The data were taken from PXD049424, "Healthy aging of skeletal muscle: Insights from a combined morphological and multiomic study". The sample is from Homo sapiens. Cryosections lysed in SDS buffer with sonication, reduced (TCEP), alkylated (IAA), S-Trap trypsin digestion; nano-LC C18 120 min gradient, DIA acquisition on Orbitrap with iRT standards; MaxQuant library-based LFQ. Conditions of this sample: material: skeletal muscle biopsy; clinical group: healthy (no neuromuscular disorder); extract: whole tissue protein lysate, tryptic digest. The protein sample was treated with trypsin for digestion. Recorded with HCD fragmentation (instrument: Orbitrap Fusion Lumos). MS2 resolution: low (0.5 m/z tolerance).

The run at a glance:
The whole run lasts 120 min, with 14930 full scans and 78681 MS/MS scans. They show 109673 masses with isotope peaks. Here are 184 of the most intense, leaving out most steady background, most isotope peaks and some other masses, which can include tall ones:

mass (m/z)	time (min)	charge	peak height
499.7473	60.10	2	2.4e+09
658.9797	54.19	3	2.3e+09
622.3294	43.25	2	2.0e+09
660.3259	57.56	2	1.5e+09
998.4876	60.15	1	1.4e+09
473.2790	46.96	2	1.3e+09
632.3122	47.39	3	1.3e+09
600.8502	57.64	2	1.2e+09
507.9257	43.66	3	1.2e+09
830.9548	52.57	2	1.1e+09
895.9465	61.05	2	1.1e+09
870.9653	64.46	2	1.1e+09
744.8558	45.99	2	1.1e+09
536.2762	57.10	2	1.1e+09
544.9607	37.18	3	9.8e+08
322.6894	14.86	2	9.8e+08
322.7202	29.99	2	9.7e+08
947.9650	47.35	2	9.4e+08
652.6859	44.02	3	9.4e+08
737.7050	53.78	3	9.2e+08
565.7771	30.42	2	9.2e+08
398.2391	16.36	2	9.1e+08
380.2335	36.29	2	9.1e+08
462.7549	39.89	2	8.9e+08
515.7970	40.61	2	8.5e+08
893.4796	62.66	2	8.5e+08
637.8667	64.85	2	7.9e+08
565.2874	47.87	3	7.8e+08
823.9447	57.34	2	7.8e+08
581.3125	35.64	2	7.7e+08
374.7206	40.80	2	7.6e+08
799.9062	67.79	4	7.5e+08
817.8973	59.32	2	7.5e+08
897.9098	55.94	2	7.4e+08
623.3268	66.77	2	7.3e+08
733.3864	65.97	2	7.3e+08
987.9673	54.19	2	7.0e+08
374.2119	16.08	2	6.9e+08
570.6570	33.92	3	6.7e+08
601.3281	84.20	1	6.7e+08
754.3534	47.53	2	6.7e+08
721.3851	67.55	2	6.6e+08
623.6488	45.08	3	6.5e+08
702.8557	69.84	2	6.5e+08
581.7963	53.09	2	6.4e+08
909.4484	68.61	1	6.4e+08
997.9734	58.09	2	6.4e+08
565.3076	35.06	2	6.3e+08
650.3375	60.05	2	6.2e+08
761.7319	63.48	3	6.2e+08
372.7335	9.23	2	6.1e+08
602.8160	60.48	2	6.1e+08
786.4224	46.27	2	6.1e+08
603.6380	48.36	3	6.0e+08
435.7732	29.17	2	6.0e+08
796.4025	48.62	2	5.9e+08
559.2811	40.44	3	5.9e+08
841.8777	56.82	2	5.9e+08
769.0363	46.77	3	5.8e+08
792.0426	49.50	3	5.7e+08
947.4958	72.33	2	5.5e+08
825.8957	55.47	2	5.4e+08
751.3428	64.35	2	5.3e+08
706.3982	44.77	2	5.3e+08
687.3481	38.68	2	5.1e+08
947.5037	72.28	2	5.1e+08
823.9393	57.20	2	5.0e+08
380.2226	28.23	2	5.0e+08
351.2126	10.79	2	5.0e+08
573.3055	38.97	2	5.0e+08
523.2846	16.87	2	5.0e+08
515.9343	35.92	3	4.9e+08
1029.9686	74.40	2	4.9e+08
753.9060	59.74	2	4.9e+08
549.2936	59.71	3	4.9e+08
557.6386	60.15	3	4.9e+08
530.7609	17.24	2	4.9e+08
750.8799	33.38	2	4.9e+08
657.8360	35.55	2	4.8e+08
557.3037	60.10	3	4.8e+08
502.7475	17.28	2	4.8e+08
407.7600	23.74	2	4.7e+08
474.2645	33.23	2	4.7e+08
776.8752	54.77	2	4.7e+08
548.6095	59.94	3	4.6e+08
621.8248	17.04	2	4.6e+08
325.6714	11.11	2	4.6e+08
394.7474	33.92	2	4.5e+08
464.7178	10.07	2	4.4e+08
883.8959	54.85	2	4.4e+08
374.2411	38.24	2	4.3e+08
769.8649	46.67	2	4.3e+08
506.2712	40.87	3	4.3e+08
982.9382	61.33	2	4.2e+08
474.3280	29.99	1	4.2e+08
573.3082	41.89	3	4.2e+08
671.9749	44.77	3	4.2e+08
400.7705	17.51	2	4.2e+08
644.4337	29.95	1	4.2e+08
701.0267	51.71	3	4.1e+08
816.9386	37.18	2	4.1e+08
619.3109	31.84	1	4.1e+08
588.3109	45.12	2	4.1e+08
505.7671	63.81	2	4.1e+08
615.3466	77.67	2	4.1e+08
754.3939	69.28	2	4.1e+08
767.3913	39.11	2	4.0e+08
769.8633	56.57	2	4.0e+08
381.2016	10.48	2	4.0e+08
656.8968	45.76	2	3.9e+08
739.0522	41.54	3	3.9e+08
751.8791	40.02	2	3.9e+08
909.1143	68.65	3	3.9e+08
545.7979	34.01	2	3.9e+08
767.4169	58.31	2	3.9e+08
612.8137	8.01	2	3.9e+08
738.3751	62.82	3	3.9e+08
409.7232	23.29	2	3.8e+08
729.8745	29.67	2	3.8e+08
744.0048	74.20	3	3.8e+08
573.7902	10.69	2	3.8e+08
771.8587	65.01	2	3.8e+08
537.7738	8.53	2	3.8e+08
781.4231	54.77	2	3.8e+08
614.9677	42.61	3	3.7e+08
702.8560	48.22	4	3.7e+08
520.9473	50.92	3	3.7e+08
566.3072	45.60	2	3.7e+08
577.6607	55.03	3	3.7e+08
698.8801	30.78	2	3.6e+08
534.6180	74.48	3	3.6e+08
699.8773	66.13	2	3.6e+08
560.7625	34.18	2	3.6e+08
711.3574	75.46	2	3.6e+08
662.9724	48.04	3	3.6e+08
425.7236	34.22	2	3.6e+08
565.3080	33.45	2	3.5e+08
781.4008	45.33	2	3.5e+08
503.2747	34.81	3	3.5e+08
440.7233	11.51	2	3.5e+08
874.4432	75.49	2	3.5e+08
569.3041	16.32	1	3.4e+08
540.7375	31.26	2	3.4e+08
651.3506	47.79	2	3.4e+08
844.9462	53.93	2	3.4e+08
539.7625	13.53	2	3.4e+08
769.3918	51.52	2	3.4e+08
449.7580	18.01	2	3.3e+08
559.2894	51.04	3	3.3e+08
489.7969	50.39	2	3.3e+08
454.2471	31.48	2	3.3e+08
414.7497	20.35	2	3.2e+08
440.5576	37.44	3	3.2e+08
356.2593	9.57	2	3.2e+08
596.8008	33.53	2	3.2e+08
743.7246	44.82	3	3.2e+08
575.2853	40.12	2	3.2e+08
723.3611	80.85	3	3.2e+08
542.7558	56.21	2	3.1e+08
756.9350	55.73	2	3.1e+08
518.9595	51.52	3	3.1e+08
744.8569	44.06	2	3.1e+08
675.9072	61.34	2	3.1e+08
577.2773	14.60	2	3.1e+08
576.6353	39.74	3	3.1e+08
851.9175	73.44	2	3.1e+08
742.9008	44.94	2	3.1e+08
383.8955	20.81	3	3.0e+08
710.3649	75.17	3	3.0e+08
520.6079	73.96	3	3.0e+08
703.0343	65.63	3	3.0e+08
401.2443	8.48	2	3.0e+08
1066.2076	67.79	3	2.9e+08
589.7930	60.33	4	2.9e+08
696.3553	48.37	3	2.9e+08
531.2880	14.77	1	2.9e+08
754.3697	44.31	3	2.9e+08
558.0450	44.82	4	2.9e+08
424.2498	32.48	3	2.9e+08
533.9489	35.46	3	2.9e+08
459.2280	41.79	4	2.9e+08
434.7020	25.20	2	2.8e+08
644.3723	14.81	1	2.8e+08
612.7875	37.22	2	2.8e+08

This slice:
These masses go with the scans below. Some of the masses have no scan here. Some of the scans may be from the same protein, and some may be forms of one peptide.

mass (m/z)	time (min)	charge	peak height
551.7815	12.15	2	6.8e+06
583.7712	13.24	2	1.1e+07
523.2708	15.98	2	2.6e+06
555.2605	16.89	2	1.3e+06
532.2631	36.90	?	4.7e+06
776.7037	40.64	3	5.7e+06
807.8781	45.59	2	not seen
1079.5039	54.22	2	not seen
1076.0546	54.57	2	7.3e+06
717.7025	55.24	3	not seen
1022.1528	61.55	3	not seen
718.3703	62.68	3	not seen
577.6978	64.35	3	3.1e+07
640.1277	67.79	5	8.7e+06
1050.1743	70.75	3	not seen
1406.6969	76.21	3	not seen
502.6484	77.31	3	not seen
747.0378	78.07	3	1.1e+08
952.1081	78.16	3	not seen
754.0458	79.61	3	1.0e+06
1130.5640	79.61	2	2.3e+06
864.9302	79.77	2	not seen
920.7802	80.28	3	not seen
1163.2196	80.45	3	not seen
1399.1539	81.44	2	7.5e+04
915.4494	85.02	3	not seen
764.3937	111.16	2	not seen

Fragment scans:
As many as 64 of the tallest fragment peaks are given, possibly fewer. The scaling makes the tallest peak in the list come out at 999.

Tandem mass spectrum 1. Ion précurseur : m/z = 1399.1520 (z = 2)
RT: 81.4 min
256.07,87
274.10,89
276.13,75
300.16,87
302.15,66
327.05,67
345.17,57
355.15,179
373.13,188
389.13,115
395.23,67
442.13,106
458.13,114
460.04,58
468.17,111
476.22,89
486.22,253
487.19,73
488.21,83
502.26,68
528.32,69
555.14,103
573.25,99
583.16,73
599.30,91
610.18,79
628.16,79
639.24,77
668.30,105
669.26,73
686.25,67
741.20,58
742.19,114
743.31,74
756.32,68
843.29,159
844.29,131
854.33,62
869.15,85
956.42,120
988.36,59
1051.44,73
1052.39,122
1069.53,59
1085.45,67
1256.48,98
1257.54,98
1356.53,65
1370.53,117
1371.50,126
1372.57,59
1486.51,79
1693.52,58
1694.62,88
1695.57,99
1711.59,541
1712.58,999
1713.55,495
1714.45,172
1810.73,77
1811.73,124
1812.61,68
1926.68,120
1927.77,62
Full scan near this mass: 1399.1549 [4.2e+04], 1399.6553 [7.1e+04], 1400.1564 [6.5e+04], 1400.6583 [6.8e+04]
Proposed peptides:
1) ADSVILSWDVPEDNGGGEITCYSIEK (confidence 0.99)
From: Titin (TTN, Q8WZ42)
Peaks accounted for: 276.13 = y(2)+; 389.13 = y(3)+; 476.22 = y(4)+; 639.24 = y(5)+; 742.19 = y(6)+; 843.29 = y(7)+; 956.42 = y(8)+; 1085.45 = y(9)+; 1256.48 = y(12)+; 1370.53 = y(13)+; 1711.59 = y(16)+; 1810.73 = y(17)+; 274.10 = b(3)+; 373.13 = b(4)+; 486.22 = b(5)+; 599.30 = b(6)+; 686.25 = b(7)+; 1712.58 = b(17)+; 1693.52 = y(16)-H2O+; 256.07 = b(3)-H2O+; 355.15 = b(4)-H2O+; 468.17 = b(5)-H2O+; 668.30 = b(7)-H2O+; 854.33 = b(8)-H2O+; 345.17 = a(4)+; 458.13 = a(5)+ or y(4)-H2O+; 1694.62 = y(16)-NH3+ or b(17)-H2O+; 487.19 = b(5)+ isotope; 1371.50 = y(13)+ isotope; 1713.55 = b(17)+ isotope

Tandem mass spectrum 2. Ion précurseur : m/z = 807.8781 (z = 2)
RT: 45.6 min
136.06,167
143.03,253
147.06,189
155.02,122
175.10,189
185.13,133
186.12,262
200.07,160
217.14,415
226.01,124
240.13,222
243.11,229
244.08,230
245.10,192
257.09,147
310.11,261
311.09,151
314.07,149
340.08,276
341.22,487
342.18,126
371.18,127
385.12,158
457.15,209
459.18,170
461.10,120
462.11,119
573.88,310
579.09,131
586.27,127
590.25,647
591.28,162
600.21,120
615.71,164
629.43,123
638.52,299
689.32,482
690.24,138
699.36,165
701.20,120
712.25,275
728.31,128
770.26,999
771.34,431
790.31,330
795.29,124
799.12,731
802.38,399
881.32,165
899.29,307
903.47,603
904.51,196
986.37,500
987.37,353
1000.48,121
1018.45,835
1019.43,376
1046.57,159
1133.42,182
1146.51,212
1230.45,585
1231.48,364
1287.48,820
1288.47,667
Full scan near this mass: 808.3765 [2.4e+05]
Proposed peptides:
1) AAGQGPFSEPSEFYK (confidence 0.99)
From: Titin (TTN, Q8WZ42)
Peaks accounted for: 147.06 = y(1)+; 310.11 = y(2)+; 457.15 = y(3)+; 586.27 = y(4)+; 770.26 = y(6)+; 899.29 = y(7)+; 986.37 = y(8)+; 1133.42 = y(9)+; 1230.45 = y(10)+; 615.71 = y(10)++; 1287.48 = y(11)+; 143.03 = b(2)+; 200.07 = b(3)+; 385.12 = b(5)+; 881.32 = y(7)-H2O+; 699.36 = y(12)-H2O++ or b(8)-NH3+; 799.12 = precursor-H2O++; 136.06 = immonium Y; 771.34 = y(6)+ isotope; 987.37 = y(8)+ isotope; 1231.48 = y(10)+ isotope; 1288.47 = y(11)+ isotope

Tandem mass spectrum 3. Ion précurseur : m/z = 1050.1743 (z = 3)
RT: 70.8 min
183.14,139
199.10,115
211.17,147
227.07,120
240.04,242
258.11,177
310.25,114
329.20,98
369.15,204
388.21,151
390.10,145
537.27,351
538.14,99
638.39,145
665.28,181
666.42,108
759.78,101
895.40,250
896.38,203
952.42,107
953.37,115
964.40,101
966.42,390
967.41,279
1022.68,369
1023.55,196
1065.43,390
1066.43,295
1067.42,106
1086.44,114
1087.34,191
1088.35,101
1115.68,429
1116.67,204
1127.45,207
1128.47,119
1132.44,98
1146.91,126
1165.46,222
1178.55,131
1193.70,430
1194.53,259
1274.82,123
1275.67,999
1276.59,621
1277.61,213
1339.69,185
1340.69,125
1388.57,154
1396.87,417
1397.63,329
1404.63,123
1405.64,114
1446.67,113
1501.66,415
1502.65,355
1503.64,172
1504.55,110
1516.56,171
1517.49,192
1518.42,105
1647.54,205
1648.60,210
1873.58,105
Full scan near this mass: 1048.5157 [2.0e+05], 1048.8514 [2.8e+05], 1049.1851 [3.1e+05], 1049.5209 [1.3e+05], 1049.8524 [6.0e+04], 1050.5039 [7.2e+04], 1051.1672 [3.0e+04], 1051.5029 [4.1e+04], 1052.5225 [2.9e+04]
Proposed peptides:
1) VSAVNEYGVGEPYEMPEPIVATEQPAPPR with a sodium ion in place of a proton (+21.982 Da) (unlocalised) (confidence 0.90)
From: Titin (TTN, Q8WZ42)
Peaks accounted for: 369.15 = y(3)+; 537.27 = y(5)+; 665.28 = y(6)+; 895.40 = y(8)+; 966.42 = y(9)+; 1065.43 = y(10)+; 1178.55 = y(11)+; 1275.67 = y(12)+; 638.39 = y(12)++; 1404.63 = y(13)+; 1501.66 = y(14)+; 1087.34 = y(19)++; 1115.68 = y(20)++; 1165.46 = y(21)++; 1193.70 = y(22)++; 1339.69 = y(24)++; 1396.87 = y(25)++; 1446.67 = y(26)++; 258.11 = b(3)+; 1127.45 = b(11)+; 1516.56 = b(14)+; 1647.54 = b(15)+; 1873.58 = b(17)+; 240.04 = b(3)-H2O+; 329.20 = a(4)+; 538.14 = y(5)+ isotope; 967.41 = y(9)+ isotope; 1066.43 = y(10)+ isotope; 1128.47 = b(11)+ isotope; 1276.59 = y(12)+ isotope; 1405.64 = y(13)+ isotope; 1502.65 = y(14)+ isotope; 1517.49 = b(14)+ isotope; 1648.60 = b(15)+ isotope

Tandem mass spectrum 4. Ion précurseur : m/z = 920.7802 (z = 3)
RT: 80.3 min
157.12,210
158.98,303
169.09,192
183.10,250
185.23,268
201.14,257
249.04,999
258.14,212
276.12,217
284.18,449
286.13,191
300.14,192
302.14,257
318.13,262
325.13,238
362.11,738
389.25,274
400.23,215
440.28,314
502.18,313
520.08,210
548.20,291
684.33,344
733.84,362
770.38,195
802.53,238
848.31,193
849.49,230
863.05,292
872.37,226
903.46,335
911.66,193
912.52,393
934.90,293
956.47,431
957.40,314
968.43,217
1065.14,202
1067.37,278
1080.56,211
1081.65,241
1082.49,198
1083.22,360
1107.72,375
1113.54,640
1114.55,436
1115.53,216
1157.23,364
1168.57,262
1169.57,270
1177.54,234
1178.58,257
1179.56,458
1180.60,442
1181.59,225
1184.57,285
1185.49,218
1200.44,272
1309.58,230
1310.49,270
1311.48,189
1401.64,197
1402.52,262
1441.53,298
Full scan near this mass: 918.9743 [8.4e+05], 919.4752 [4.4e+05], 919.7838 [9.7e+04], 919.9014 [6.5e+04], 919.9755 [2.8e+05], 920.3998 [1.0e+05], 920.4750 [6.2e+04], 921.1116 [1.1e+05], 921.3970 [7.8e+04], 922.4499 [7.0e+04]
Proposed peptides:
1) M[Oxidation]TLWWDAPLNDGC[Carbamidomethyl]APITHYIIEK (confidence 0.99)
From: Titin (TTN, Q8WZ42)
Peaks accounted for: 276.12 = y(2)+; 389.25 = y(3)+; 502.18 = y(4)+; 802.53 = y(6)+; 903.46 = y(7)+; 1113.54 = y(9)+; 1184.57 = y(10)+; 1401.64 = y(12)+; 872.37 = y(15)++; 956.47 = y(17)++; 1200.44 = y(20)++; 249.04 = b(2)+; 362.11 = b(3)+; 548.20 = b(4)+; 258.14 = y(2)-H2O+; 1177.54 = b(20)-H2O++; 158.98 = immonium W; 1114.55 = y(9)+ isotope; 1185.49 = y(10)+ isotope

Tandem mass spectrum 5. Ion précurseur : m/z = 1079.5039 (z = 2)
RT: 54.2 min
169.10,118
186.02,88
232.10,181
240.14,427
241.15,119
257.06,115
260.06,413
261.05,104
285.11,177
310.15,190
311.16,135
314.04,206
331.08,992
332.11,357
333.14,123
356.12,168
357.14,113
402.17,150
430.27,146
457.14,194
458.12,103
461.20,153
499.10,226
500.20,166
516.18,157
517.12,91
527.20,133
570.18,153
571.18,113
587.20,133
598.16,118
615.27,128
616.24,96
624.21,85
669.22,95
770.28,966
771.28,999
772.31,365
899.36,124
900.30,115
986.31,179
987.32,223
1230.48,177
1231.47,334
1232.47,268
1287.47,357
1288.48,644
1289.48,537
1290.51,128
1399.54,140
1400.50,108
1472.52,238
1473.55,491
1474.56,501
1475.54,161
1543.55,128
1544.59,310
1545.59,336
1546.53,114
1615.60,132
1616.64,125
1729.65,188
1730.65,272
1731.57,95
Against scan 2, the neutral mass is about 543.25 Da heavier. Recurring here: that scan's y(2)+, y(3)+, y(6)+, y(7)+, y(8)+, y(10)+ and y(11)+.
Proposed peptides:
1) VC[Carbamidomethyl]AVNAAGQGPFSEPSEFYK (confidence 0.99)
From: Titin (TTN, Q8WZ42)
Peaks accounted for: 310.15 = y(2)+; 457.14 = y(3)+; 770.28 = y(6)+; 899.36 = y(7)+; 986.31 = y(8)+; 1230.48 = y(10)+; 1287.47 = y(11)+; 1472.52 = y(13)+; 1543.55 = y(14)+; 260.06 = b(2)+; 331.08 = b(3)+; 430.27 = b(4)+; 615.27 = b(6)+; 314.04 = b(3)-NH3+; 527.20 = b(5)-NH3+; 598.16 = b(6)-NH3+; 669.22 = b(7)-NH3+; 232.10 = a(2)+; 402.17 = a(4)+; 516.18 = a(5)+; 587.20 = a(6)+

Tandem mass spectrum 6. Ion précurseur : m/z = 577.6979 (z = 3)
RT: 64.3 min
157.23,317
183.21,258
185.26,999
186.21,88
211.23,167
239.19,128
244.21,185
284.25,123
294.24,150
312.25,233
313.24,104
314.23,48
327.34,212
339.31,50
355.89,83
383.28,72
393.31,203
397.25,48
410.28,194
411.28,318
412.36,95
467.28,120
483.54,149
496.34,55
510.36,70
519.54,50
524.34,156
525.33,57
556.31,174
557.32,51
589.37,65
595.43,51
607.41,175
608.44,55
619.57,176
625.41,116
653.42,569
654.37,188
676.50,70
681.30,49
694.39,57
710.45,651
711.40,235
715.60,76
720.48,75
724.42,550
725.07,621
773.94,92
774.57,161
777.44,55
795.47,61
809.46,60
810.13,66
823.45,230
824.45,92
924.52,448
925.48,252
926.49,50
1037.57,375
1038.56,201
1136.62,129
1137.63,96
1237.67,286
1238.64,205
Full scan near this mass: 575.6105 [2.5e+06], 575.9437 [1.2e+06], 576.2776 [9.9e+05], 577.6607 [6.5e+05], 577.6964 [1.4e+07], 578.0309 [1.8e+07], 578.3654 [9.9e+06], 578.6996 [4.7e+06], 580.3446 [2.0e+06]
Proposed peptides:
1) IAVPITVITLGPPSKPK (confidence 0.99)
From: Titin (TTN, Q8WZ42)
Peaks accounted for: 244.21 = y(2)+; 556.31 = y(5)+; 653.42 = y(6)+; 327.34 = y(6)++; 710.45 = y(7)+; 355.89 = y(7)++; 823.45 = y(8)+; 924.52 = y(9)+; 1037.57 = y(10)+; 519.54 = y(10)++; 1136.62 = y(11)+; 1237.67 = y(12)+; 619.57 = y(12)++; 724.42 = y(14)++; 483.54 = y(14)+++; 773.94 = y(15)++; 809.46 = y(16)++; 185.26 = b(2)+; 284.25 = b(3)+; 595.43 = b(6)+; 694.39 = b(7)+; 715.60 = y(14)-H2O++; 157.23 = a(2)+; 557.32 = y(5)+ isotope; 654.37 = y(6)+ isotope; 711.40 = y(7)+ isotope; 824.45 = y(8)+ isotope; 925.48 = y(9)+ isotope; 1038.56 = y(10)+ isotope; 1137.63 = y(11)+ isotope; 1238.64 = y(12)+ isotope

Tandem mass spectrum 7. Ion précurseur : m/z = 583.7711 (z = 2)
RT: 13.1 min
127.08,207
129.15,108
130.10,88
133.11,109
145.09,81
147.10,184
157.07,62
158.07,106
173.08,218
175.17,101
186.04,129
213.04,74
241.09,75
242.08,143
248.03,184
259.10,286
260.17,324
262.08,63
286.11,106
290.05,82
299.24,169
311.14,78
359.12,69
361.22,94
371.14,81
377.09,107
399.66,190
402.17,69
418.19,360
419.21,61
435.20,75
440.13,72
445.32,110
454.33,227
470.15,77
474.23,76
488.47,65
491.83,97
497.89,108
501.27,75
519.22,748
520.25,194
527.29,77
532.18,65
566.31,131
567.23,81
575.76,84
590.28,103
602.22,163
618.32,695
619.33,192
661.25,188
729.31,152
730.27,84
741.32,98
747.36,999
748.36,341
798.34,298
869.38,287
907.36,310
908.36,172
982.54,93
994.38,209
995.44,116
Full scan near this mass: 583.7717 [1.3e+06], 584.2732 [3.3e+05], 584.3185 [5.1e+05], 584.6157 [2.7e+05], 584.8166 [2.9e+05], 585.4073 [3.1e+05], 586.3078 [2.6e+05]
Proposed peptides:
1) GDSC[Carbamidomethyl]EVTGTIK (confidence 0.99)
From: Titin (TTN, Q8WZ42)
Peaks accounted for: 147.10 = y(1)+; 260.17 = y(2)+; 361.22 = y(3)+; 418.19 = y(4)+; 519.22 = y(5)+; 618.32 = y(6)+; 747.36 = y(7)+; 907.36 = y(8)+; 454.33 = y(8)++; 994.38 = y(9)+; 497.89 = y(9)++; 173.08 = b(2)+; 501.27 = y(5)-H2O+; 729.31 = y(7)-H2O+; 402.17 = b(4)-H2O+; 532.18 = b(5)-NH3+; 145.09 = a(2)+; 242.08 = y(2)-H2O+ or b(3)-H2O+; 419.21 = y(4)+ isotope; 520.25 = y(5)+ isotope; 619.33 = y(6)+ isotope; 730.27 = y(7)-H2O+ isotope; 748.36 = y(7)+ isotope; 908.36 = y(8)+ isotope; 995.44 = y(9)+ isotope

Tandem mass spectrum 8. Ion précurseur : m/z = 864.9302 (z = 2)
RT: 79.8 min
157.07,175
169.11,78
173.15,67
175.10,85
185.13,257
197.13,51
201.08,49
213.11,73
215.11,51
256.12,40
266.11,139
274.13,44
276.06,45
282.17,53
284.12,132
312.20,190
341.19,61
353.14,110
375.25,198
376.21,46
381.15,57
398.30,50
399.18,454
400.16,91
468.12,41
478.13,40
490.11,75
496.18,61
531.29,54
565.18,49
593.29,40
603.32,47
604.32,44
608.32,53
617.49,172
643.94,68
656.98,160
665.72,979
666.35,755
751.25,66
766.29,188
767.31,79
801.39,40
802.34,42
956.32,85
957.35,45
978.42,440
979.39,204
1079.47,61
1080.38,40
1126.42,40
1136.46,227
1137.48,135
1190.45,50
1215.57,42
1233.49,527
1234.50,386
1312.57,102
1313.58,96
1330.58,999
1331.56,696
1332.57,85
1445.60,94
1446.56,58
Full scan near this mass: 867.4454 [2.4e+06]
Proposed peptides:
1) SPVDPPGTPDYIDVTR (confidence 0.99)
From: Titin (TTN, Q8WZ42)
Peaks accounted for: 175.10 = y(1)+; 276.06 = y(2)+; 375.25 = y(3)+; 490.11 = y(4)+; 603.32 = y(5)+; 766.29 = y(6)+; 978.42 = y(8)+; 1079.47 = y(9)+; 1136.46 = y(10)+; 1233.49 = y(11)+; 617.49 = y(11)++; 1330.58 = y(12)+; 665.72 = y(12)++; 1445.60 = y(13)+; 185.13 = b(2)+; 284.12 = b(3)+; 399.18 = b(4)+; 496.18 = b(5)+; 593.29 = b(6)+; 751.25 = b(8)+; 1126.42 = b(11)+; 531.29 = y(9)-H2O++; 1215.57 = y(11)-H2O+; 608.32 = y(11)-H2O++; 1312.57 = y(12)-H2O+; 656.98 = y(12)-H2O++; 266.11 = b(3)-H2O+; 381.15 = b(4)-H2O+; 478.13 = b(5)-H2O+; 256.12 = a(3)+; 468.12 = a(5)+; 565.18 = a(6)+; 157.07 = a(2)+ or y(1)-H2O+; 376.21 = y(3)+ isotope; 400.16 = b(4)+ isotope; 767.31 = y(6)+ isotope; 979.39 = y(8)+ isotope; 1080.38 = y(9)+ isotope; 1137.48 = y(10)+ isotope; 1234.50 = y(11)+ isotope; 1331.56 = y(12)+ isotope; 1446.56 = y(13)+ isotope

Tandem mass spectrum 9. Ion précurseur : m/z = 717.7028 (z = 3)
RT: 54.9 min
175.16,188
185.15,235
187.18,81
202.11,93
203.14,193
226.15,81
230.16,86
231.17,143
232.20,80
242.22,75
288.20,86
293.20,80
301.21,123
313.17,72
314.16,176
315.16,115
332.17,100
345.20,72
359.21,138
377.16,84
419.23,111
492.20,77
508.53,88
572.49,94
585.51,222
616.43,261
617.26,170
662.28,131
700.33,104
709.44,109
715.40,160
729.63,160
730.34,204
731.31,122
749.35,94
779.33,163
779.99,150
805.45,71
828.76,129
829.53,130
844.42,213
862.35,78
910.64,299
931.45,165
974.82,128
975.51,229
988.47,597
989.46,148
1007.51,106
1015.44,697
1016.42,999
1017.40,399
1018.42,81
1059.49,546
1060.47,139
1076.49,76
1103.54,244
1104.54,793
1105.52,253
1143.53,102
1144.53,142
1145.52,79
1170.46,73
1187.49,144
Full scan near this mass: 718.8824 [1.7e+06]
Proposed peptides:
1) TTEYVVSNLKPGVN[Deamidated]YYFR (confidence 0.75)
2) TTEYVVSNLKPGVNYYFR with an M+1 precursor (confidence 0.10)
From: Titin (TTN, Q8WZ42)
Peaks accounted for, taking the likeliest candidate: 175.16 = y(1)+; 862.35 = y(6)+; 1016.42 = y(8)+; 1144.53 = y(9)+; 730.34 = y(12)++; 779.33 = y(13)++; 910.64 = y(15)++; 203.14 = b(2)+; 332.17 = b(3)+; 1007.51 = b(9)+; 844.42 = y(6)-H2O+; 185.15 = b(2)-H2O+; 314.16 = b(3)-H2O+; 1017.40 = y(8)+ isotope; 1145.52 = y(9)+ isotope

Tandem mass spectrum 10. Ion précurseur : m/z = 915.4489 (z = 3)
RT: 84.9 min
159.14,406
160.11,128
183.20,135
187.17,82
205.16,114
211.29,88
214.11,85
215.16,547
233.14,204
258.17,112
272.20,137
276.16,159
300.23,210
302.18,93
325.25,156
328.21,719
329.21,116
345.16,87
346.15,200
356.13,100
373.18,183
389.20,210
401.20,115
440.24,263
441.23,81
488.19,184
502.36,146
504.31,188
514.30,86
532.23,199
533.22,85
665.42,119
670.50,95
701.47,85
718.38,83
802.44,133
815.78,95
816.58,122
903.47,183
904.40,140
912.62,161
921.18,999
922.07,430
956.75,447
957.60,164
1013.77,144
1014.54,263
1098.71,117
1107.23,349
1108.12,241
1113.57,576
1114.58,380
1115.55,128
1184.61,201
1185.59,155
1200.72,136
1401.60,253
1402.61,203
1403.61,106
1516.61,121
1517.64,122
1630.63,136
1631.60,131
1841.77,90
Against scan 4, this peptide measures about 15.99 Da lighter. Recurring here: that scan's y(3)+, y(4)+, y(6)+, y(7)+, y(9)+, y(10)+, y(12)+ and y(17)++. Moved by the same mass: scan 4's b(2)+ to 233.14, b(3)+ to 346.15, b(4)+ to 532.23.
Proposed peptides:
1) MTLWWDAPLNDGC[Carbamidomethyl]APITHYIIEK (confidence 0.99)
From: Titin (TTN, Q8WZ42)
Peaks accounted for: 276.16 = y(2)+; 389.20 = y(3)+; 502.36 = y(4)+; 665.42 = y(5)+; 802.44 = y(6)+; 903.47 = y(7)+; 1113.57 = y(9)+; 1184.61 = y(10)+; 1401.60 = y(12)+; 701.47 = y(12)++; 1516.61 = y(13)+; 1630.63 = y(14)+; 815.78 = y(14)++; 921.18 = y(16)++; 956.75 = y(17)++; 1107.23 = y(19)++; 233.14 = b(2)+; 346.15 = b(3)+; 532.23 = b(4)+; 718.38 = b(5)+; 816.58 = b(14)++; 1841.77 = b(16)+; 328.21 = b(3)-H2O+; 514.30 = b(4)-H2O+; 205.16 = a(2)+; 912.62 = b(16)-H2O++ or y(16)-NH3++; 159.14 = immonium W; 533.22 = b(4)+ isotope; 1185.59 = y(10)+ isotope; 1402.61 = y(12)+ isotope; 1517.64 = y(13)+ isotope

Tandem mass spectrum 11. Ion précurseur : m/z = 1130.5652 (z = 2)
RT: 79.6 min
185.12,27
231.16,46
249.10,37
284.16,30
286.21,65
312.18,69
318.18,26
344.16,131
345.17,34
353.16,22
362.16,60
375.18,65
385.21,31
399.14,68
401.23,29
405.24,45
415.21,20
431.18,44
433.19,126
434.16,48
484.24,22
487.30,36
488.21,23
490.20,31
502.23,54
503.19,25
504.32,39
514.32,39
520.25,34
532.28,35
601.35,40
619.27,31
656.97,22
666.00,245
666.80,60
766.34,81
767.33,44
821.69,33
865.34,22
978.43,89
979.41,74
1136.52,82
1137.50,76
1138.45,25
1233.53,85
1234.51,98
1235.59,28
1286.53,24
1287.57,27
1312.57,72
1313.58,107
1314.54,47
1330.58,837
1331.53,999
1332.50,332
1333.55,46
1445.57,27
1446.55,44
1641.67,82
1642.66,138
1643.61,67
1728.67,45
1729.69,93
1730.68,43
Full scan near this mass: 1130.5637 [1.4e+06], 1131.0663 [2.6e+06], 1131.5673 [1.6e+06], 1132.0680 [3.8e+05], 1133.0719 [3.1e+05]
Against scan 8, the neutral mass is about 531.27 Da heavier. The peaks in common include scan 8's y(4)+, y(6)+, y(8)+, y(10)+, y(11)+, y(12)+, y(12)++ and y(13)+.
Proposed peptides:
1) FTLAVSPVDPPGTPDYIDVTR (confidence 0.90)
From: Titin (TTN, Q8WZ42)
Peaks accounted for: 375.18 = y(3)+; 490.20 = y(4)+; 766.34 = y(6)+; 978.43 = y(8)+; 1136.52 = y(10)+; 1233.53 = y(11)+; 1330.58 = y(12)+; 666.00 = y(12)++; 1445.57 = y(13)+; 1641.67 = y(15)+; 1728.67 = y(16)+; 249.10 = b(2)+; 362.16 = b(3)+; 433.19 = b(4)+; 532.28 = b(5)+; 619.27 = b(6)+; 1312.57 = y(12)-H2O+; 1313.58 = y(12)-NH3+; 231.16 = b(2)-H2O+; 344.16 = b(3)-H2O+; 415.21 = b(4)-H2O+; 514.32 = b(5)-H2O+; 601.35 = b(6)-H2O+; 405.24 = a(4)+; 504.32 = a(5)+; 434.16 = b(4)+ isotope; 767.33 = y(6)+ isotope; 1314.54 = y(12)-NH3+ isotope

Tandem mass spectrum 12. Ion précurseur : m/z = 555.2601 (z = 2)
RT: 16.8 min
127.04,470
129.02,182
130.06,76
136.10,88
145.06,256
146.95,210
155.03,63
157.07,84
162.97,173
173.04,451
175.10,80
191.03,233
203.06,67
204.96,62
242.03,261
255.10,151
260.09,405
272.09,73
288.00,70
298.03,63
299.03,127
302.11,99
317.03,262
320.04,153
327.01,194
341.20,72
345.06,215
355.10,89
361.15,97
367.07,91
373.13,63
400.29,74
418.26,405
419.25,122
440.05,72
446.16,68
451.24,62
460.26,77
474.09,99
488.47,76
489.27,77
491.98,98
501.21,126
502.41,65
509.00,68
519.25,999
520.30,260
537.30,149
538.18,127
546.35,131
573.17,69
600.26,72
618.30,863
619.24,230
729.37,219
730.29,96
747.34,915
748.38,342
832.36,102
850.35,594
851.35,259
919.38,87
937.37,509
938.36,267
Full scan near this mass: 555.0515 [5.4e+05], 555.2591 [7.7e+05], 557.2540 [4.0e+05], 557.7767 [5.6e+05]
Compared with scan 7, the neutral mass is about 57.02 Da lighter. The peaks in common include that scan's y(1)+, y(2)+, y(3)+, y(4)+, y(5)+, y(6)+ and y(7)+.
Proposed peptides:
1) DSC[Carbamidomethyl]EVTGTIK (confidence 0.99)
From: Titin (TTN, Q8WZ42)
Peaks accounted for: 146.95 = y(1)+; 260.09 = y(2)+; 361.15 = y(3)+; 418.26 = y(4)+; 519.25 = y(5)+; 618.30 = y(6)+; 747.34 = y(7)+; 203.06 = b(2)+; 491.98 = b(4)+; 850.35 = b(8)+; 129.02 = y(1)-H2O+; 242.03 = y(2)-H2O+; 400.29 = y(4)-H2O+; 501.21 = y(5)-H2O+; 600.26 = y(6)-H2O+; 729.37 = y(7)-H2O+; 345.06 = b(3)-H2O+; 474.09 = b(4)-H2O+; 573.17 = b(5)-H2O+; 175.10 = a(2)+; 546.35 = precursor-H2O++; 419.25 = y(4)+ isotope; 520.30 = y(5)+ isotope; 619.24 = y(6)+ isotope; 748.38 = y(7)+ isotope; 851.35 = b(8)+ isotope

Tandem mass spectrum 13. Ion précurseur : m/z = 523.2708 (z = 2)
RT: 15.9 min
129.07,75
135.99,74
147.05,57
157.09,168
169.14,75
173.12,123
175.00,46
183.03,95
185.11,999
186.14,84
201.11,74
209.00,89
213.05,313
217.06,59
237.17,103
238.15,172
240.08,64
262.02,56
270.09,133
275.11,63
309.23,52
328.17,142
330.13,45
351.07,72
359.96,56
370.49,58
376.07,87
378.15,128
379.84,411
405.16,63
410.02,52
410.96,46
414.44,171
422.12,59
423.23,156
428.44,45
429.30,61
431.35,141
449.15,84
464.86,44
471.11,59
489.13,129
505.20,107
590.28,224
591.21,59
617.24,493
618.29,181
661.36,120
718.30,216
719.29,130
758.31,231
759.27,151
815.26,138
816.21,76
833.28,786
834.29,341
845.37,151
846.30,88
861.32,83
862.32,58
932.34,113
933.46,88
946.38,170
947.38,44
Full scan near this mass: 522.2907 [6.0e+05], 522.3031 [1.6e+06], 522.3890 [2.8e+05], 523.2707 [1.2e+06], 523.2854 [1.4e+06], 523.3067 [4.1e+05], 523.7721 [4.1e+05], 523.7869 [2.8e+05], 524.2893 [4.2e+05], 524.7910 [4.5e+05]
Proposed peptides:
1) VLDTPAACQK (confidence 0.99)
From: Titin (TTN, Q8WZ42)
Peaks accounted for: 147.05 = y(1)+; 275.11 = y(2)+; 378.15 = y(3)+; 449.15 = y(4)+; 617.24 = y(6)+; 309.23 = y(6)++; 718.30 = y(7)+; 833.28 = y(8)+; 946.38 = y(9)+; 213.05 = b(2)+; 328.17 = b(3)+; 429.30 = b(4)+; 129.07 = y(1)-H2O+; 185.11 = a(2)+; 618.29 = y(6)+ isotope; 719.29 = y(7)+ isotope; 834.29 = y(8)+ isotope; 947.38 = y(9)+ isotope

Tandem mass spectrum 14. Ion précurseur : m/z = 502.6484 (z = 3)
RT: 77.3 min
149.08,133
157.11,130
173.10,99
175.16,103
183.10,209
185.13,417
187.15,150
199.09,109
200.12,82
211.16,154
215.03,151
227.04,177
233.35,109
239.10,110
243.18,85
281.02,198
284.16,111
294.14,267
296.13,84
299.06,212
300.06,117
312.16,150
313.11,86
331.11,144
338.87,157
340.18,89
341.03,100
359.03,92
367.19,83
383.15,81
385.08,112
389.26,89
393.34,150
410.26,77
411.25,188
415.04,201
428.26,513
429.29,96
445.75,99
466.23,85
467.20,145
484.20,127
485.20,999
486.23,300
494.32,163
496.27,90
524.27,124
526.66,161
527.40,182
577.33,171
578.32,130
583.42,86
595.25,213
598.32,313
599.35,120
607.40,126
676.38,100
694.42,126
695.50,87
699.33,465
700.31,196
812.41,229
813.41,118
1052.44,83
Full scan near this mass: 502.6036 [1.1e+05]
Against scan 6, the neutral mass is about 225.15 Da lighter. Shared peaks include scan 6's b(2)+, b(3)+, b(6)+ and b(7)+. Moved by the same mass, divided by the ion's charge: scan 6's y(5)+ to 331.11 (y(3)+ here), y(6)+ to 428.26 (y(4)+ here), y(7)+ to 485.20 (y(5)+ here), y(7)++ to 243.18 (y(5)++ here), y(8)+ to 598.32 (y(6)+ here).
Proposed peptides:
1) IAVPITVITLGPPSK (confidence 0.99)
From: Titin (TTN, Q8WZ42)
Peaks accounted for: 331.11 = y(3)+; 428.26 = y(4)+; 485.20 = y(5)+; 243.18 = y(5)++; 598.32 = y(6)+; 699.33 = y(7)+; 812.41 = y(8)+; 185.13 = b(2)+; 284.16 = b(3)+; 494.32 = b(5)+; 595.25 = b(6)+; 694.42 = b(7)+; 410.26 = y(4)-H2O+; 467.20 = y(5)-H2O+; 577.33 = b(6)-H2O+; 676.38 = b(7)-H2O+; 338.87 = b(7)-H2O++; 445.75 = b(9)-H2O++; 157.11 = a(2)+; 429.29 = y(4)+ isotope; 486.23 = y(5)+ isotope; 599.35 = y(6)+ isotope; 700.31 = y(7)+ isotope; 813.41 = y(8)+ isotope

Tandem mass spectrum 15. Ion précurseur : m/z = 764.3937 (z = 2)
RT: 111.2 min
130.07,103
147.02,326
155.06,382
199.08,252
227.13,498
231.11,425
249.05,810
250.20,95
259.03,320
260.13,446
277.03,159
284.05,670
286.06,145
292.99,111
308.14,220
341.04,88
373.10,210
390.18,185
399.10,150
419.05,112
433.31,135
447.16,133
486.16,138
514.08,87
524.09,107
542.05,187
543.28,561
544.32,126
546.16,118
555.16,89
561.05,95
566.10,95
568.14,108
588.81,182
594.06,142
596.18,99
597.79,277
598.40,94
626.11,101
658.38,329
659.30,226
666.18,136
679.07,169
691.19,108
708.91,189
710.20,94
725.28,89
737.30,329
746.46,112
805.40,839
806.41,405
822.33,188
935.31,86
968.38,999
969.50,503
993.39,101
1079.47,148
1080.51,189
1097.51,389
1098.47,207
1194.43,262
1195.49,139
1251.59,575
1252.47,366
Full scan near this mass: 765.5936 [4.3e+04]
Proposed peptides:
1) EFGPEYFDGLIIK (confidence 0.99)
From: Titin (TTN, Q8WZ42)
Peaks accounted for: 147.02 = y(1)+; 260.13 = y(2)+; 373.10 = y(3)+; 486.16 = y(4)+; 543.28 = y(5)+; 658.38 = y(6)+; 805.40 = y(7)+; 968.38 = y(8)+; 1097.51 = y(9)+; 1194.43 = y(10)+; 597.79 = y(10)++; 1251.59 = y(11)+; 277.03 = b(2)+; 1079.47 = y(9)-H2O+; 1080.51 = y(9)-NH3+; 259.03 = b(2)-H2O+; 542.05 = b(5)-H2O+; 249.05 = a(2)+; 544.32 = y(5)+ isotope; 806.41 = y(7)+ isotope; 969.50 = y(8)+ isotope; 1098.47 = y(9)+ isotope; 1195.49 = y(10)+ isotope; 1252.47 = y(11)+ isotope

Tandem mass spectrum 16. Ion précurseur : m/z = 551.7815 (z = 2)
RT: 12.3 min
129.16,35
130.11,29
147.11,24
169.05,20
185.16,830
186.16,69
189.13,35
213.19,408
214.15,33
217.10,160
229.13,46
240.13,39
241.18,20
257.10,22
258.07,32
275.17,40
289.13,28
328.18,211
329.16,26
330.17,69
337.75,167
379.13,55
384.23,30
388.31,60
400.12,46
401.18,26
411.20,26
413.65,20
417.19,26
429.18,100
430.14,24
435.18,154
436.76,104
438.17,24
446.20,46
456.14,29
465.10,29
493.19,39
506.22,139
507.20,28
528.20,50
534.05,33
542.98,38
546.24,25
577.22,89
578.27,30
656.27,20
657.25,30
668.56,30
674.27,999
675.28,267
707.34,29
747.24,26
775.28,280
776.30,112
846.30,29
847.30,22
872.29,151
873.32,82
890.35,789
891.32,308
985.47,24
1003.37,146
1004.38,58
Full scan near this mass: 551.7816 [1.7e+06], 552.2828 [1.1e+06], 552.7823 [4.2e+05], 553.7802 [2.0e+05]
Relative to scan 13, the neutral mass is about 57.02 Da heavier. The peaks in common include that scan's b(2)+, b(3)+, b(4)+, y(1)+ and y(2)+. Shifted by that mass, divided by the ion's charge: that scan's y(3)+ to 435.18, y(4)+ to 506.22, y(6)+ to 674.27, y(6)++ to 337.75, y(7)+ to 775.28.
Proposed peptides:
1) VLDTPAAC[Carbamidomethyl]QK (confidence 0.99)
From: Titin (TTN, Q8WZ42)
Peaks accounted for: 147.11 = y(1)+; 275.17 = y(2)+; 435.18 = y(3)+; 506.22 = y(4)+; 577.22 = y(5)+; 289.13 = y(5)++; 674.27 = y(6)+; 337.75 = y(6)++; 775.28 = y(7)+; 890.35 = y(8)+; 1003.37 = y(9)+; 213.19 = b(2)+; 328.18 = b(3)+; 429.18 = b(4)+; 257.10 = y(2)-H2O+; 258.07 = y(2)-NH3+; 417.19 = y(3)-H2O+; 656.27 = y(6)-H2O+; 657.25 = y(6)-NH3+; 872.29 = y(8)-H2O+; 436.76 = y(8)-H2O++; 985.47 = y(9)-H2O+; 411.20 = b(4)-H2O+; 185.16 = a(2)+; 430.14 = b(4)+ isotope; 507.20 = y(4)+ isotope; 578.27 = y(5)+ isotope; 675.28 = y(6)+ isotope; 776.30 = y(7)+ isotope; 891.32 = y(8)+ isotope; 1004.38 = y(9)+ isotope

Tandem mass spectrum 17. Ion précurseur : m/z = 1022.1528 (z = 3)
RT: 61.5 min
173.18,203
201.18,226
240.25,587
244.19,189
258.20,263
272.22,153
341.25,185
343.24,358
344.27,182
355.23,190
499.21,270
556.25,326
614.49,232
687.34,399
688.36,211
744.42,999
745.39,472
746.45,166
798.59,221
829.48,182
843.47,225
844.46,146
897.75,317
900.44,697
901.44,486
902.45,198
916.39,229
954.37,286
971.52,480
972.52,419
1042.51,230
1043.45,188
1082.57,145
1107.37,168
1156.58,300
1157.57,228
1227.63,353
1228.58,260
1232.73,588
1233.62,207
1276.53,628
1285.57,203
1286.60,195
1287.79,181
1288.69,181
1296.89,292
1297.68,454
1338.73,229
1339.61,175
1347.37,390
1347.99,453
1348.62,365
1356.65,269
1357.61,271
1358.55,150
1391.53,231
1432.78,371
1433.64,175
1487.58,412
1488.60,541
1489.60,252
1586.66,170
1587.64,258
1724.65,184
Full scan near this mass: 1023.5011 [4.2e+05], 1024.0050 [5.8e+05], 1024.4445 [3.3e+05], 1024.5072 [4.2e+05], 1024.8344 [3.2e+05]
Proposed peptides:
1) VTGLTEGNEYEFHVMAEN[Deamidated]AAGVGPASGISR (confidence 0.65)
2) VTGLTEGN[Deamidated]EYEFHVMAENAAGVGPASGISR (confidence 0.10)
3) VTGLTEGNEYEFHVMAENAAGVGPASGISR with an M+1 precursor (confidence 0.10)
From: Titin (TTN, Q8WZ42)
Peaks accounted for, taking the likeliest candidate: 687.34 = y(7)+; 744.42 = y(8)+; 843.47 = y(9)+; 900.44 = y(10)+; 971.52 = y(11)+; 1042.51 = y(12)+; 1157.57 = y(13)+; 1286.60 = y(14)+; 1357.61 = y(15)+; 1488.60 = y(16)+; 1587.64 = y(17)+; 1082.57 = y(21)++; 1232.73 = y(24)++; 1296.89 = y(25)++; 1347.99 = y(26)++; 1432.78 = y(28)++; 201.18 = b(2)+; 258.20 = b(3)+; 954.37 = b(17)++; 244.19 = y(2)-H2O+; 1338.73 = y(26)-H2O++; 173.18 = a(2)+; 343.24 = a(4)+; 688.36 = y(7)+ isotope; 745.39 = y(8)+ isotope; 844.46 = y(9)+ isotope; 1043.45 = y(12)+ isotope; 1287.79 = y(14)+ isotope; 1358.55 = y(15)+ isotope; 1489.60 = y(16)+ isotope

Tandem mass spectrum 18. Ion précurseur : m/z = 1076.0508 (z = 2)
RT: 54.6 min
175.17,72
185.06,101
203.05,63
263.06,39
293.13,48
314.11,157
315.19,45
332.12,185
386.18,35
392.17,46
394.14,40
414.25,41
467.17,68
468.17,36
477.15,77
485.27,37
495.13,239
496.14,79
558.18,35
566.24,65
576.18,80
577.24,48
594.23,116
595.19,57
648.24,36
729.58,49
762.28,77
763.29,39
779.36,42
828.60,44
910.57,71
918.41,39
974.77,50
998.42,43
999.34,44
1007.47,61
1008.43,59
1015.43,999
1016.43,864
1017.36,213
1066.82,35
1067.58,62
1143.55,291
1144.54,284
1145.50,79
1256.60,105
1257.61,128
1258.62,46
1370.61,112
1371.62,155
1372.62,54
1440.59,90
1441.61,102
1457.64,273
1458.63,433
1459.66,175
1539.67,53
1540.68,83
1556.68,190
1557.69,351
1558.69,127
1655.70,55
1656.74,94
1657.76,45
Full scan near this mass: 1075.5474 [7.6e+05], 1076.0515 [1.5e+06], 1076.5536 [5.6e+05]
Proposed peptides:
1) TTEYVVSN[Deamidated]LKPGVNYYFR (confidence 0.35)
2) TTEYVVSNLKPGVN[Deamidated]YYFR (confidence 0.20)
3) TTEYVVSNLKPGVNYYFR with an M+1 precursor (confidence 0.20)
From: Titin (TTN, Q8WZ42), if the peptide is right
Peaks accounted for, taking the likeliest candidate: 485.27 = y(3)+; 648.24 = y(4)+; 918.41 = y(7)+; 1015.43 = y(8)+; 1143.55 = y(9)+; 1256.60 = y(10)+; 1371.62 = y(11)+; 1458.63 = y(12)+; 1557.69 = y(13)+; 779.36 = y(13)++; 1656.74 = y(14)+; 910.57 = y(15)++; 203.05 = b(2)+; 332.12 = b(3)+; 495.13 = b(4)+; 594.23 = b(5)+; 1008.43 = b(9)+; 998.42 = y(8)-NH3+; 1440.59 = y(12)-H2O+; 1441.61 = y(12)-NH3+; 1539.67 = y(13)-H2O+; 1540.68 = y(13)-NH3+; 185.06 = b(2)-H2O+; 314.11 = b(3)-H2O+; 477.15 = b(4)-H2O+; 576.18 = b(5)-H2O+; 566.24 = a(5)+; 496.14 = b(4)+ isotope; 595.19 = b(5)+ isotope; 1459.66 = y(12)+ isotope; 1558.69 = y(13)+ isotope; 1657.76 = y(14)+ isotope

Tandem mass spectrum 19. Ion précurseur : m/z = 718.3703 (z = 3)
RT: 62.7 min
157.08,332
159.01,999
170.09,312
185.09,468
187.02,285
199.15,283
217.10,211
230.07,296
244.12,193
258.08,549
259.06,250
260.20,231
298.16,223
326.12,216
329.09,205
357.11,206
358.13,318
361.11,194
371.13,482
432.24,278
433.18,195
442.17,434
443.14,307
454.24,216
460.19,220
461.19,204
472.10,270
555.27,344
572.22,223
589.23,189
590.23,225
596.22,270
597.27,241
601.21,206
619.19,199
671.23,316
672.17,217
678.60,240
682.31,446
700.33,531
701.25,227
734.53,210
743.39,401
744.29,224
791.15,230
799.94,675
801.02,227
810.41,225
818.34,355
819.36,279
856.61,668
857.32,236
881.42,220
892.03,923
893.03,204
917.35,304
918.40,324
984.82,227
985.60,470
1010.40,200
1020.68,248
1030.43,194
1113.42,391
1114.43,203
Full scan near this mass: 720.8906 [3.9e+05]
Proposed peptides:
1) LAWALIEDKCEAQSYTAIK (confidence 0.99)
From: Titin (TTN, Q8WZ42)
Peaks accounted for: 432.24 = y(4)+; 298.16 = y(5)++; 682.31 = y(6)+; 810.41 = y(7)+; 881.42 = y(8)+; 1010.40 = y(9)+; 1113.42 = y(10)+; 743.39 = y(13)++; 799.94 = y(14)++; 856.61 = y(15)++; 892.03 = y(16)++; 984.82 = y(17)++; 1020.68 = y(18)++; 185.09 = b(2)+; 371.13 = b(3)+; 442.17 = b(4)+; 555.27 = b(5)+; 572.22 = b(10)++; 157.08 = a(2)+; 159.01 = immonium W; 1114.43 = y(10)+ isotope

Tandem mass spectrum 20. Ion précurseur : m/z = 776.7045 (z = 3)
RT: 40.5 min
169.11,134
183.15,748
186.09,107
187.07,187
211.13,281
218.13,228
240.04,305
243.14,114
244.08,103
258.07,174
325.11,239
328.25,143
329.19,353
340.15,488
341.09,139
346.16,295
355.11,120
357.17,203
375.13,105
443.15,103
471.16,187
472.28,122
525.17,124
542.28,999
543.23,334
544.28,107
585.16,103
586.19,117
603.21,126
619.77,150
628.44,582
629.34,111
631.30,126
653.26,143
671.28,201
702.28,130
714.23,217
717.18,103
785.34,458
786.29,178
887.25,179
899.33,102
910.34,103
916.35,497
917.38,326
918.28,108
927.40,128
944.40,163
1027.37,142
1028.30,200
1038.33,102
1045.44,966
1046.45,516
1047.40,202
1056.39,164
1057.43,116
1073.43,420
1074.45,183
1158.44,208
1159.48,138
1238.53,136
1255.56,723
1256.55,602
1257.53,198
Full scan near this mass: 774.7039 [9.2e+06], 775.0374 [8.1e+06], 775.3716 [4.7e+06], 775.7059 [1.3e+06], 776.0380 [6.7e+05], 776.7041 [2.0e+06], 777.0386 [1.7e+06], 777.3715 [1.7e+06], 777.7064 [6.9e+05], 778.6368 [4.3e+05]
Proposed peptides:
1) VSAVNC[Carbamidomethyl]AGQGEPIEMNEPVQAK (confidence 0.99)
From: Titin (TTN, Q8WZ42)
Peaks accounted for: 218.13 = y(2)+; 346.16 = y(3)+; 542.28 = y(5)+; 671.28 = y(6)+; 785.34 = y(7)+; 916.35 = y(8)+; 1045.44 = y(9)+; 1158.44 = y(10)+; 1255.56 = y(11)+; 628.44 = y(11)++; 187.07 = b(2)+; 258.07 = b(3)+; 357.17 = b(4)+; 471.16 = b(5)+; 631.30 = b(6)+; 702.28 = b(7)+; 887.25 = b(9)+; 944.40 = b(10)+; 1073.43 = b(11)+; 586.19 = b(12)++; 653.26 = y(6)-H2O+; 899.33 = y(8)-NH3+; 1238.53 = y(11)-NH3+; 169.11 = b(2)-H2O+; 240.04 = b(3)-H2O+; 603.21 = a(6)+; 329.19 = a(4)+ or y(3)-NH3+; 1056.39 = b(20)++ or b(11)-NH3+; 543.23 = y(5)+ isotope; 786.29 = y(7)+ isotope; 917.38 = y(8)+ isotope; 1046.45 = y(9)+ isotope; 1074.45 = b(11)+ isotope; 1159.48 = y(10)+ isotope; 1256.55 = y(11)+ isotope

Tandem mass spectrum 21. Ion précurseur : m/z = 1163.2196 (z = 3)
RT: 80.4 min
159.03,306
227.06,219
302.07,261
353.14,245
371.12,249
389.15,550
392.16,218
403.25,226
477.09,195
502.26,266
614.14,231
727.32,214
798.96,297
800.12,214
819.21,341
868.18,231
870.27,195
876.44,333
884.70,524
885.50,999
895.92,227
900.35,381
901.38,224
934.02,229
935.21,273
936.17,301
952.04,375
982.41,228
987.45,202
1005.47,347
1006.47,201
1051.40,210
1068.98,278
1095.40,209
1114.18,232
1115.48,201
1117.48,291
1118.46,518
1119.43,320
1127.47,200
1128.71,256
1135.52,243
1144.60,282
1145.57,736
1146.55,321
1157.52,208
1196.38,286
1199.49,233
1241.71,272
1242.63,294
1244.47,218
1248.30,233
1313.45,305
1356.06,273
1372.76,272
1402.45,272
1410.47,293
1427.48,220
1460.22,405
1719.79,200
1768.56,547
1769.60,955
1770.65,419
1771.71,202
Proposed peptides:
1) FDEIKADSVILSWDVPEDNGGGEITC[Carbamidomethyl]YSIEK with an M+1 precursor (confidence 0.85)
From: Titin (TTN, Q8WZ42)
Peaks accounted for: 389.15 = y(3)+; 900.35 = y(7)+; 1199.49 = y(10)+; 1313.45 = y(12)+; 1427.48 = y(13)+; 1768.56 = y(16)+; 884.70 = y(16)++; 1128.71 = y(20)++; 1241.71 = y(22)++; 392.16 = b(3)+; 819.21 = b(7)+; 1005.47 = b(9)+; 1118.46 = b(10)+; 1144.60 = b(21)++; 371.12 = y(3)-H2O+; 1410.47 = y(13)-NH3+; 987.45 = b(9)-H2O+; 1135.52 = b(21)-H2O++; 477.09 = a(4)+; 159.03 = immonium W; 901.38 = y(7)+ isotope; 1006.47 = b(9)+ isotope; 1119.43 = b(10)+ isotope

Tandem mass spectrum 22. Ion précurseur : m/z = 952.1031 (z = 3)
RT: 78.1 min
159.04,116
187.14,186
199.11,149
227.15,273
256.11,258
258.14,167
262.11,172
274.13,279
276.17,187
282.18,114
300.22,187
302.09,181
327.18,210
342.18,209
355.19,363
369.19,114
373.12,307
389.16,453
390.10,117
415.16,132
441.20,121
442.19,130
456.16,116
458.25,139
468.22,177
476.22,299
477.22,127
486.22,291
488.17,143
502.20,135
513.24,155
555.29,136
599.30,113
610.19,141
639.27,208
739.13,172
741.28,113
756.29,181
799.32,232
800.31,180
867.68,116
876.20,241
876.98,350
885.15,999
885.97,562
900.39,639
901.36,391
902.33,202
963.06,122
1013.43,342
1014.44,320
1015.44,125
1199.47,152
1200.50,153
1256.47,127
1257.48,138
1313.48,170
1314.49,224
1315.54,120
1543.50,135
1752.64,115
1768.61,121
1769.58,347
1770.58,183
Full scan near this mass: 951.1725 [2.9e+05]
Relative to scan 1, the neutral mass is about 57.00 Da heavier. Shared peaks include scan 1's b(3)+, b(4)+, b(5)+, b(6)+, y(2)+, y(3)+, y(4)+ and y(5)+. Moved by the same mass: that scan's y(6)+ to 799.32, y(7)+ to 900.39, y(8)+ to 1013.43, y(12)+ to 1313.48, y(16)+ to 1768.61.
Proposed peptides:
1) ADSVILSWDVPEDNGGGEITC[Carbamidomethyl]YSIEK (confidence 0.99)
From: Titin (TTN, Q8WZ42)
Peaks accounted for: 276.17 = y(2)+; 389.16 = y(3)+; 476.22 = y(4)+; 639.27 = y(5)+; 799.32 = y(6)+; 900.39 = y(7)+; 1013.43 = y(8)+; 1199.47 = y(10)+; 1256.47 = y(11)+; 1313.48 = y(12)+; 1768.61 = y(16)+; 885.15 = y(16)++; 274.13 = b(3)+; 373.12 = b(4)+; 486.22 = b(5)+; 599.30 = b(6)+; 300.22 = b(6)++; 258.14 = y(2)-H2O+; 256.11 = b(3)-H2O+; 355.19 = b(4)-H2O+; 468.22 = b(5)-H2O+; 187.14 = b(2)+ or b(4)++; 458.25 = y(4)-H2O+ or a(5)+; 159.04 = immonium W; 390.10 = y(3)+ isotope; 477.22 = y(4)+ isotope; 901.36 = y(7)+ isotope

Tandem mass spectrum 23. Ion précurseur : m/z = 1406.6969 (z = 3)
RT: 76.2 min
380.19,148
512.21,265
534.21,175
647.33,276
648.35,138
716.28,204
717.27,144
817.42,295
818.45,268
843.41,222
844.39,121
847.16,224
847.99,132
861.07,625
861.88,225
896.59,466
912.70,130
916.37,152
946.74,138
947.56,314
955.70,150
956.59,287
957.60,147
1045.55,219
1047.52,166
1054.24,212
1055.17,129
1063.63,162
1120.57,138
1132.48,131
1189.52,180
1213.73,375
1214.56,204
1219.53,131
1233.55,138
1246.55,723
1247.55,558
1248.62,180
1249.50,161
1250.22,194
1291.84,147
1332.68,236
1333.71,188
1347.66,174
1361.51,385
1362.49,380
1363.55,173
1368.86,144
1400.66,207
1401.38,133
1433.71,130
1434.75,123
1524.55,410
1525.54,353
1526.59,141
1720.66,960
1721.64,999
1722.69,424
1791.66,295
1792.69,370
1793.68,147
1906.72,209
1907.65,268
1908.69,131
Proposed peptides:
1) IPGPPGKPVIYNVTSDGMSLTWDAPVYDGGSEVTGFHVEK with an M+1 precursor (confidence 0.85)
From: Titin (TTN, Q8WZ42)
Peaks accounted for: 512.21 = y(4)+; 716.28 = y(6)+; 817.42 = y(7)+; 916.37 = y(8)+; 1045.55 = y(9)+; 1132.48 = y(10)+; 1189.52 = y(11)+; 1246.55 = y(12)+; 1361.51 = y(13)+; 1524.55 = y(14)+; 1720.66 = y(16)+; 861.07 = y(16)++; 1791.66 = y(17)+; 896.59 = y(17)++; 1906.72 = y(18)+; 1291.84 = y(24)++; 1368.86 = y(39)+++; 647.33 = b(7)+; 843.41 = b(9)+; 956.59 = b(10)+; 1332.68 = b(13)+; 1433.71 = b(14)+; 847.16 = b(17)++; 912.70 = b(18)++; 1213.73 = b(23)++; 1347.66 = b(26)++; 1233.55 = b(12)+ or y(34)+++; 1400.66 = precursor-H2O+++; 648.35 = b(7)+ isotope; 844.39 = b(9)+ isotope; 957.60 = b(10)+ isotope; 1247.55 = y(12)+ isotope; 1333.71 = b(13)+ isotope; 1362.49 = y(13)+ isotope; 1434.75 = b(14)+ isotope; 1525.54 = y(14)+ isotope; 1721.64 = y(16)+ isotope; 1792.69 = y(17)+ isotope; 1907.65 = y(18)+ isotope

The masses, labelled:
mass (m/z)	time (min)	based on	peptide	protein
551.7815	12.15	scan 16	VLDTPAAC[Carbamidomethyl]QK	TTN
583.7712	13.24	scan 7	GDSC[Carbamidomethyl]EVTGTIK	TTN
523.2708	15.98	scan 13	VLDTPAACQK	TTN
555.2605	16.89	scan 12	DSC[Carbamidomethyl]EVTGTIK	TTN
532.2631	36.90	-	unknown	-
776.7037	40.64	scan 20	VSAVNC[Carbamidomethyl]AGQGEPIEMNEPVQAK	TTN
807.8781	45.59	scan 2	AAGQGPFSEPSEFYK	TTN
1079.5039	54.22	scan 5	VC[Carbamidomethyl]AVNAAGQGPFSEPSEFYK	TTN
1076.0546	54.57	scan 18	TTEYVVSN[Deamidated]LKPGVNYYFR (only a guess)	TTN, if the peptide is right
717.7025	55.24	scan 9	TTEYVVSNLKPGVN[Deamidated]YYFR (modification uncertain)	TTN
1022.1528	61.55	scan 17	VTGLTEGNEYEFHVMAEN[Deamidated]AAGVGPASGISR (modification uncertain)	TTN
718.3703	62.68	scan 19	LAWALIEDKCEAQSYTAIK	TTN
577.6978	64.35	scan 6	IAVPITVITLGPPSKPK	TTN
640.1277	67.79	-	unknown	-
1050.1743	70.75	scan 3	VSAVNEYGVGEPYEMPEPIVATEQPAPPR, carrying a sodium ion in place of a proton (+21.982 Da) at an undetermined site	TTN
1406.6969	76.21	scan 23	IPGPPGKPVIYNVTSDGMSLTWDAPVYDGGSEVTGFHVEK with an M+1 precursor	TTN
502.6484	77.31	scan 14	IAVPITVITLGPPSK	TTN
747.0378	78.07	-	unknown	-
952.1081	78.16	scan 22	ADSVILSWDVPEDNGGGEITC[Carbamidomethyl]YSIEK	TTN
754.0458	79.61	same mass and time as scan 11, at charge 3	FTLAVSPVDPPGTPDYIDVTR	TTN
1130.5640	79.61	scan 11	FTLAVSPVDPPGTPDYIDVTR	TTN
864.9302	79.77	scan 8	SPVDPPGTPDYIDVTR	TTN
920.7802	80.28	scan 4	M[Oxidation]TLWWDAPLNDGC[Carbamidomethyl]APITHYIIEK	TTN
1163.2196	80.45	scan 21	FDEIKADSVILSWDVPEDNGGGEITC[Carbamidomethyl]YSIEK with an M+1 precursor	TTN
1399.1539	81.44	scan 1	ADSVILSWDVPEDNGGGEITCYSIEK	TTN
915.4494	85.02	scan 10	MTLWWDAPLNDGC[Carbamidomethyl]APITHYIIEK	TTN
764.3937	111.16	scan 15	EFGPEYFDGLIIK	TTN

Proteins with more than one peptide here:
- Scans 1, 2, 3, 4, 5, 6, 7, 8, 9, 10, 11, 12, 13, 14, 15, 16, 17, 19, 20, 21, 22 and 23: 19 peptides of Titin (TTN, Q8WZ42). These scans cover residues 28067-28086, 28151-28190, 28289-28298, 28572-28588, 28593-28623, 28683-28722, 28775-28795, 28886-28898, 28996-29018, 29024-29042, 29141-29170, 29264-29274 and 29449-29477 of its 34350 residues. Scan 18 may belong here too.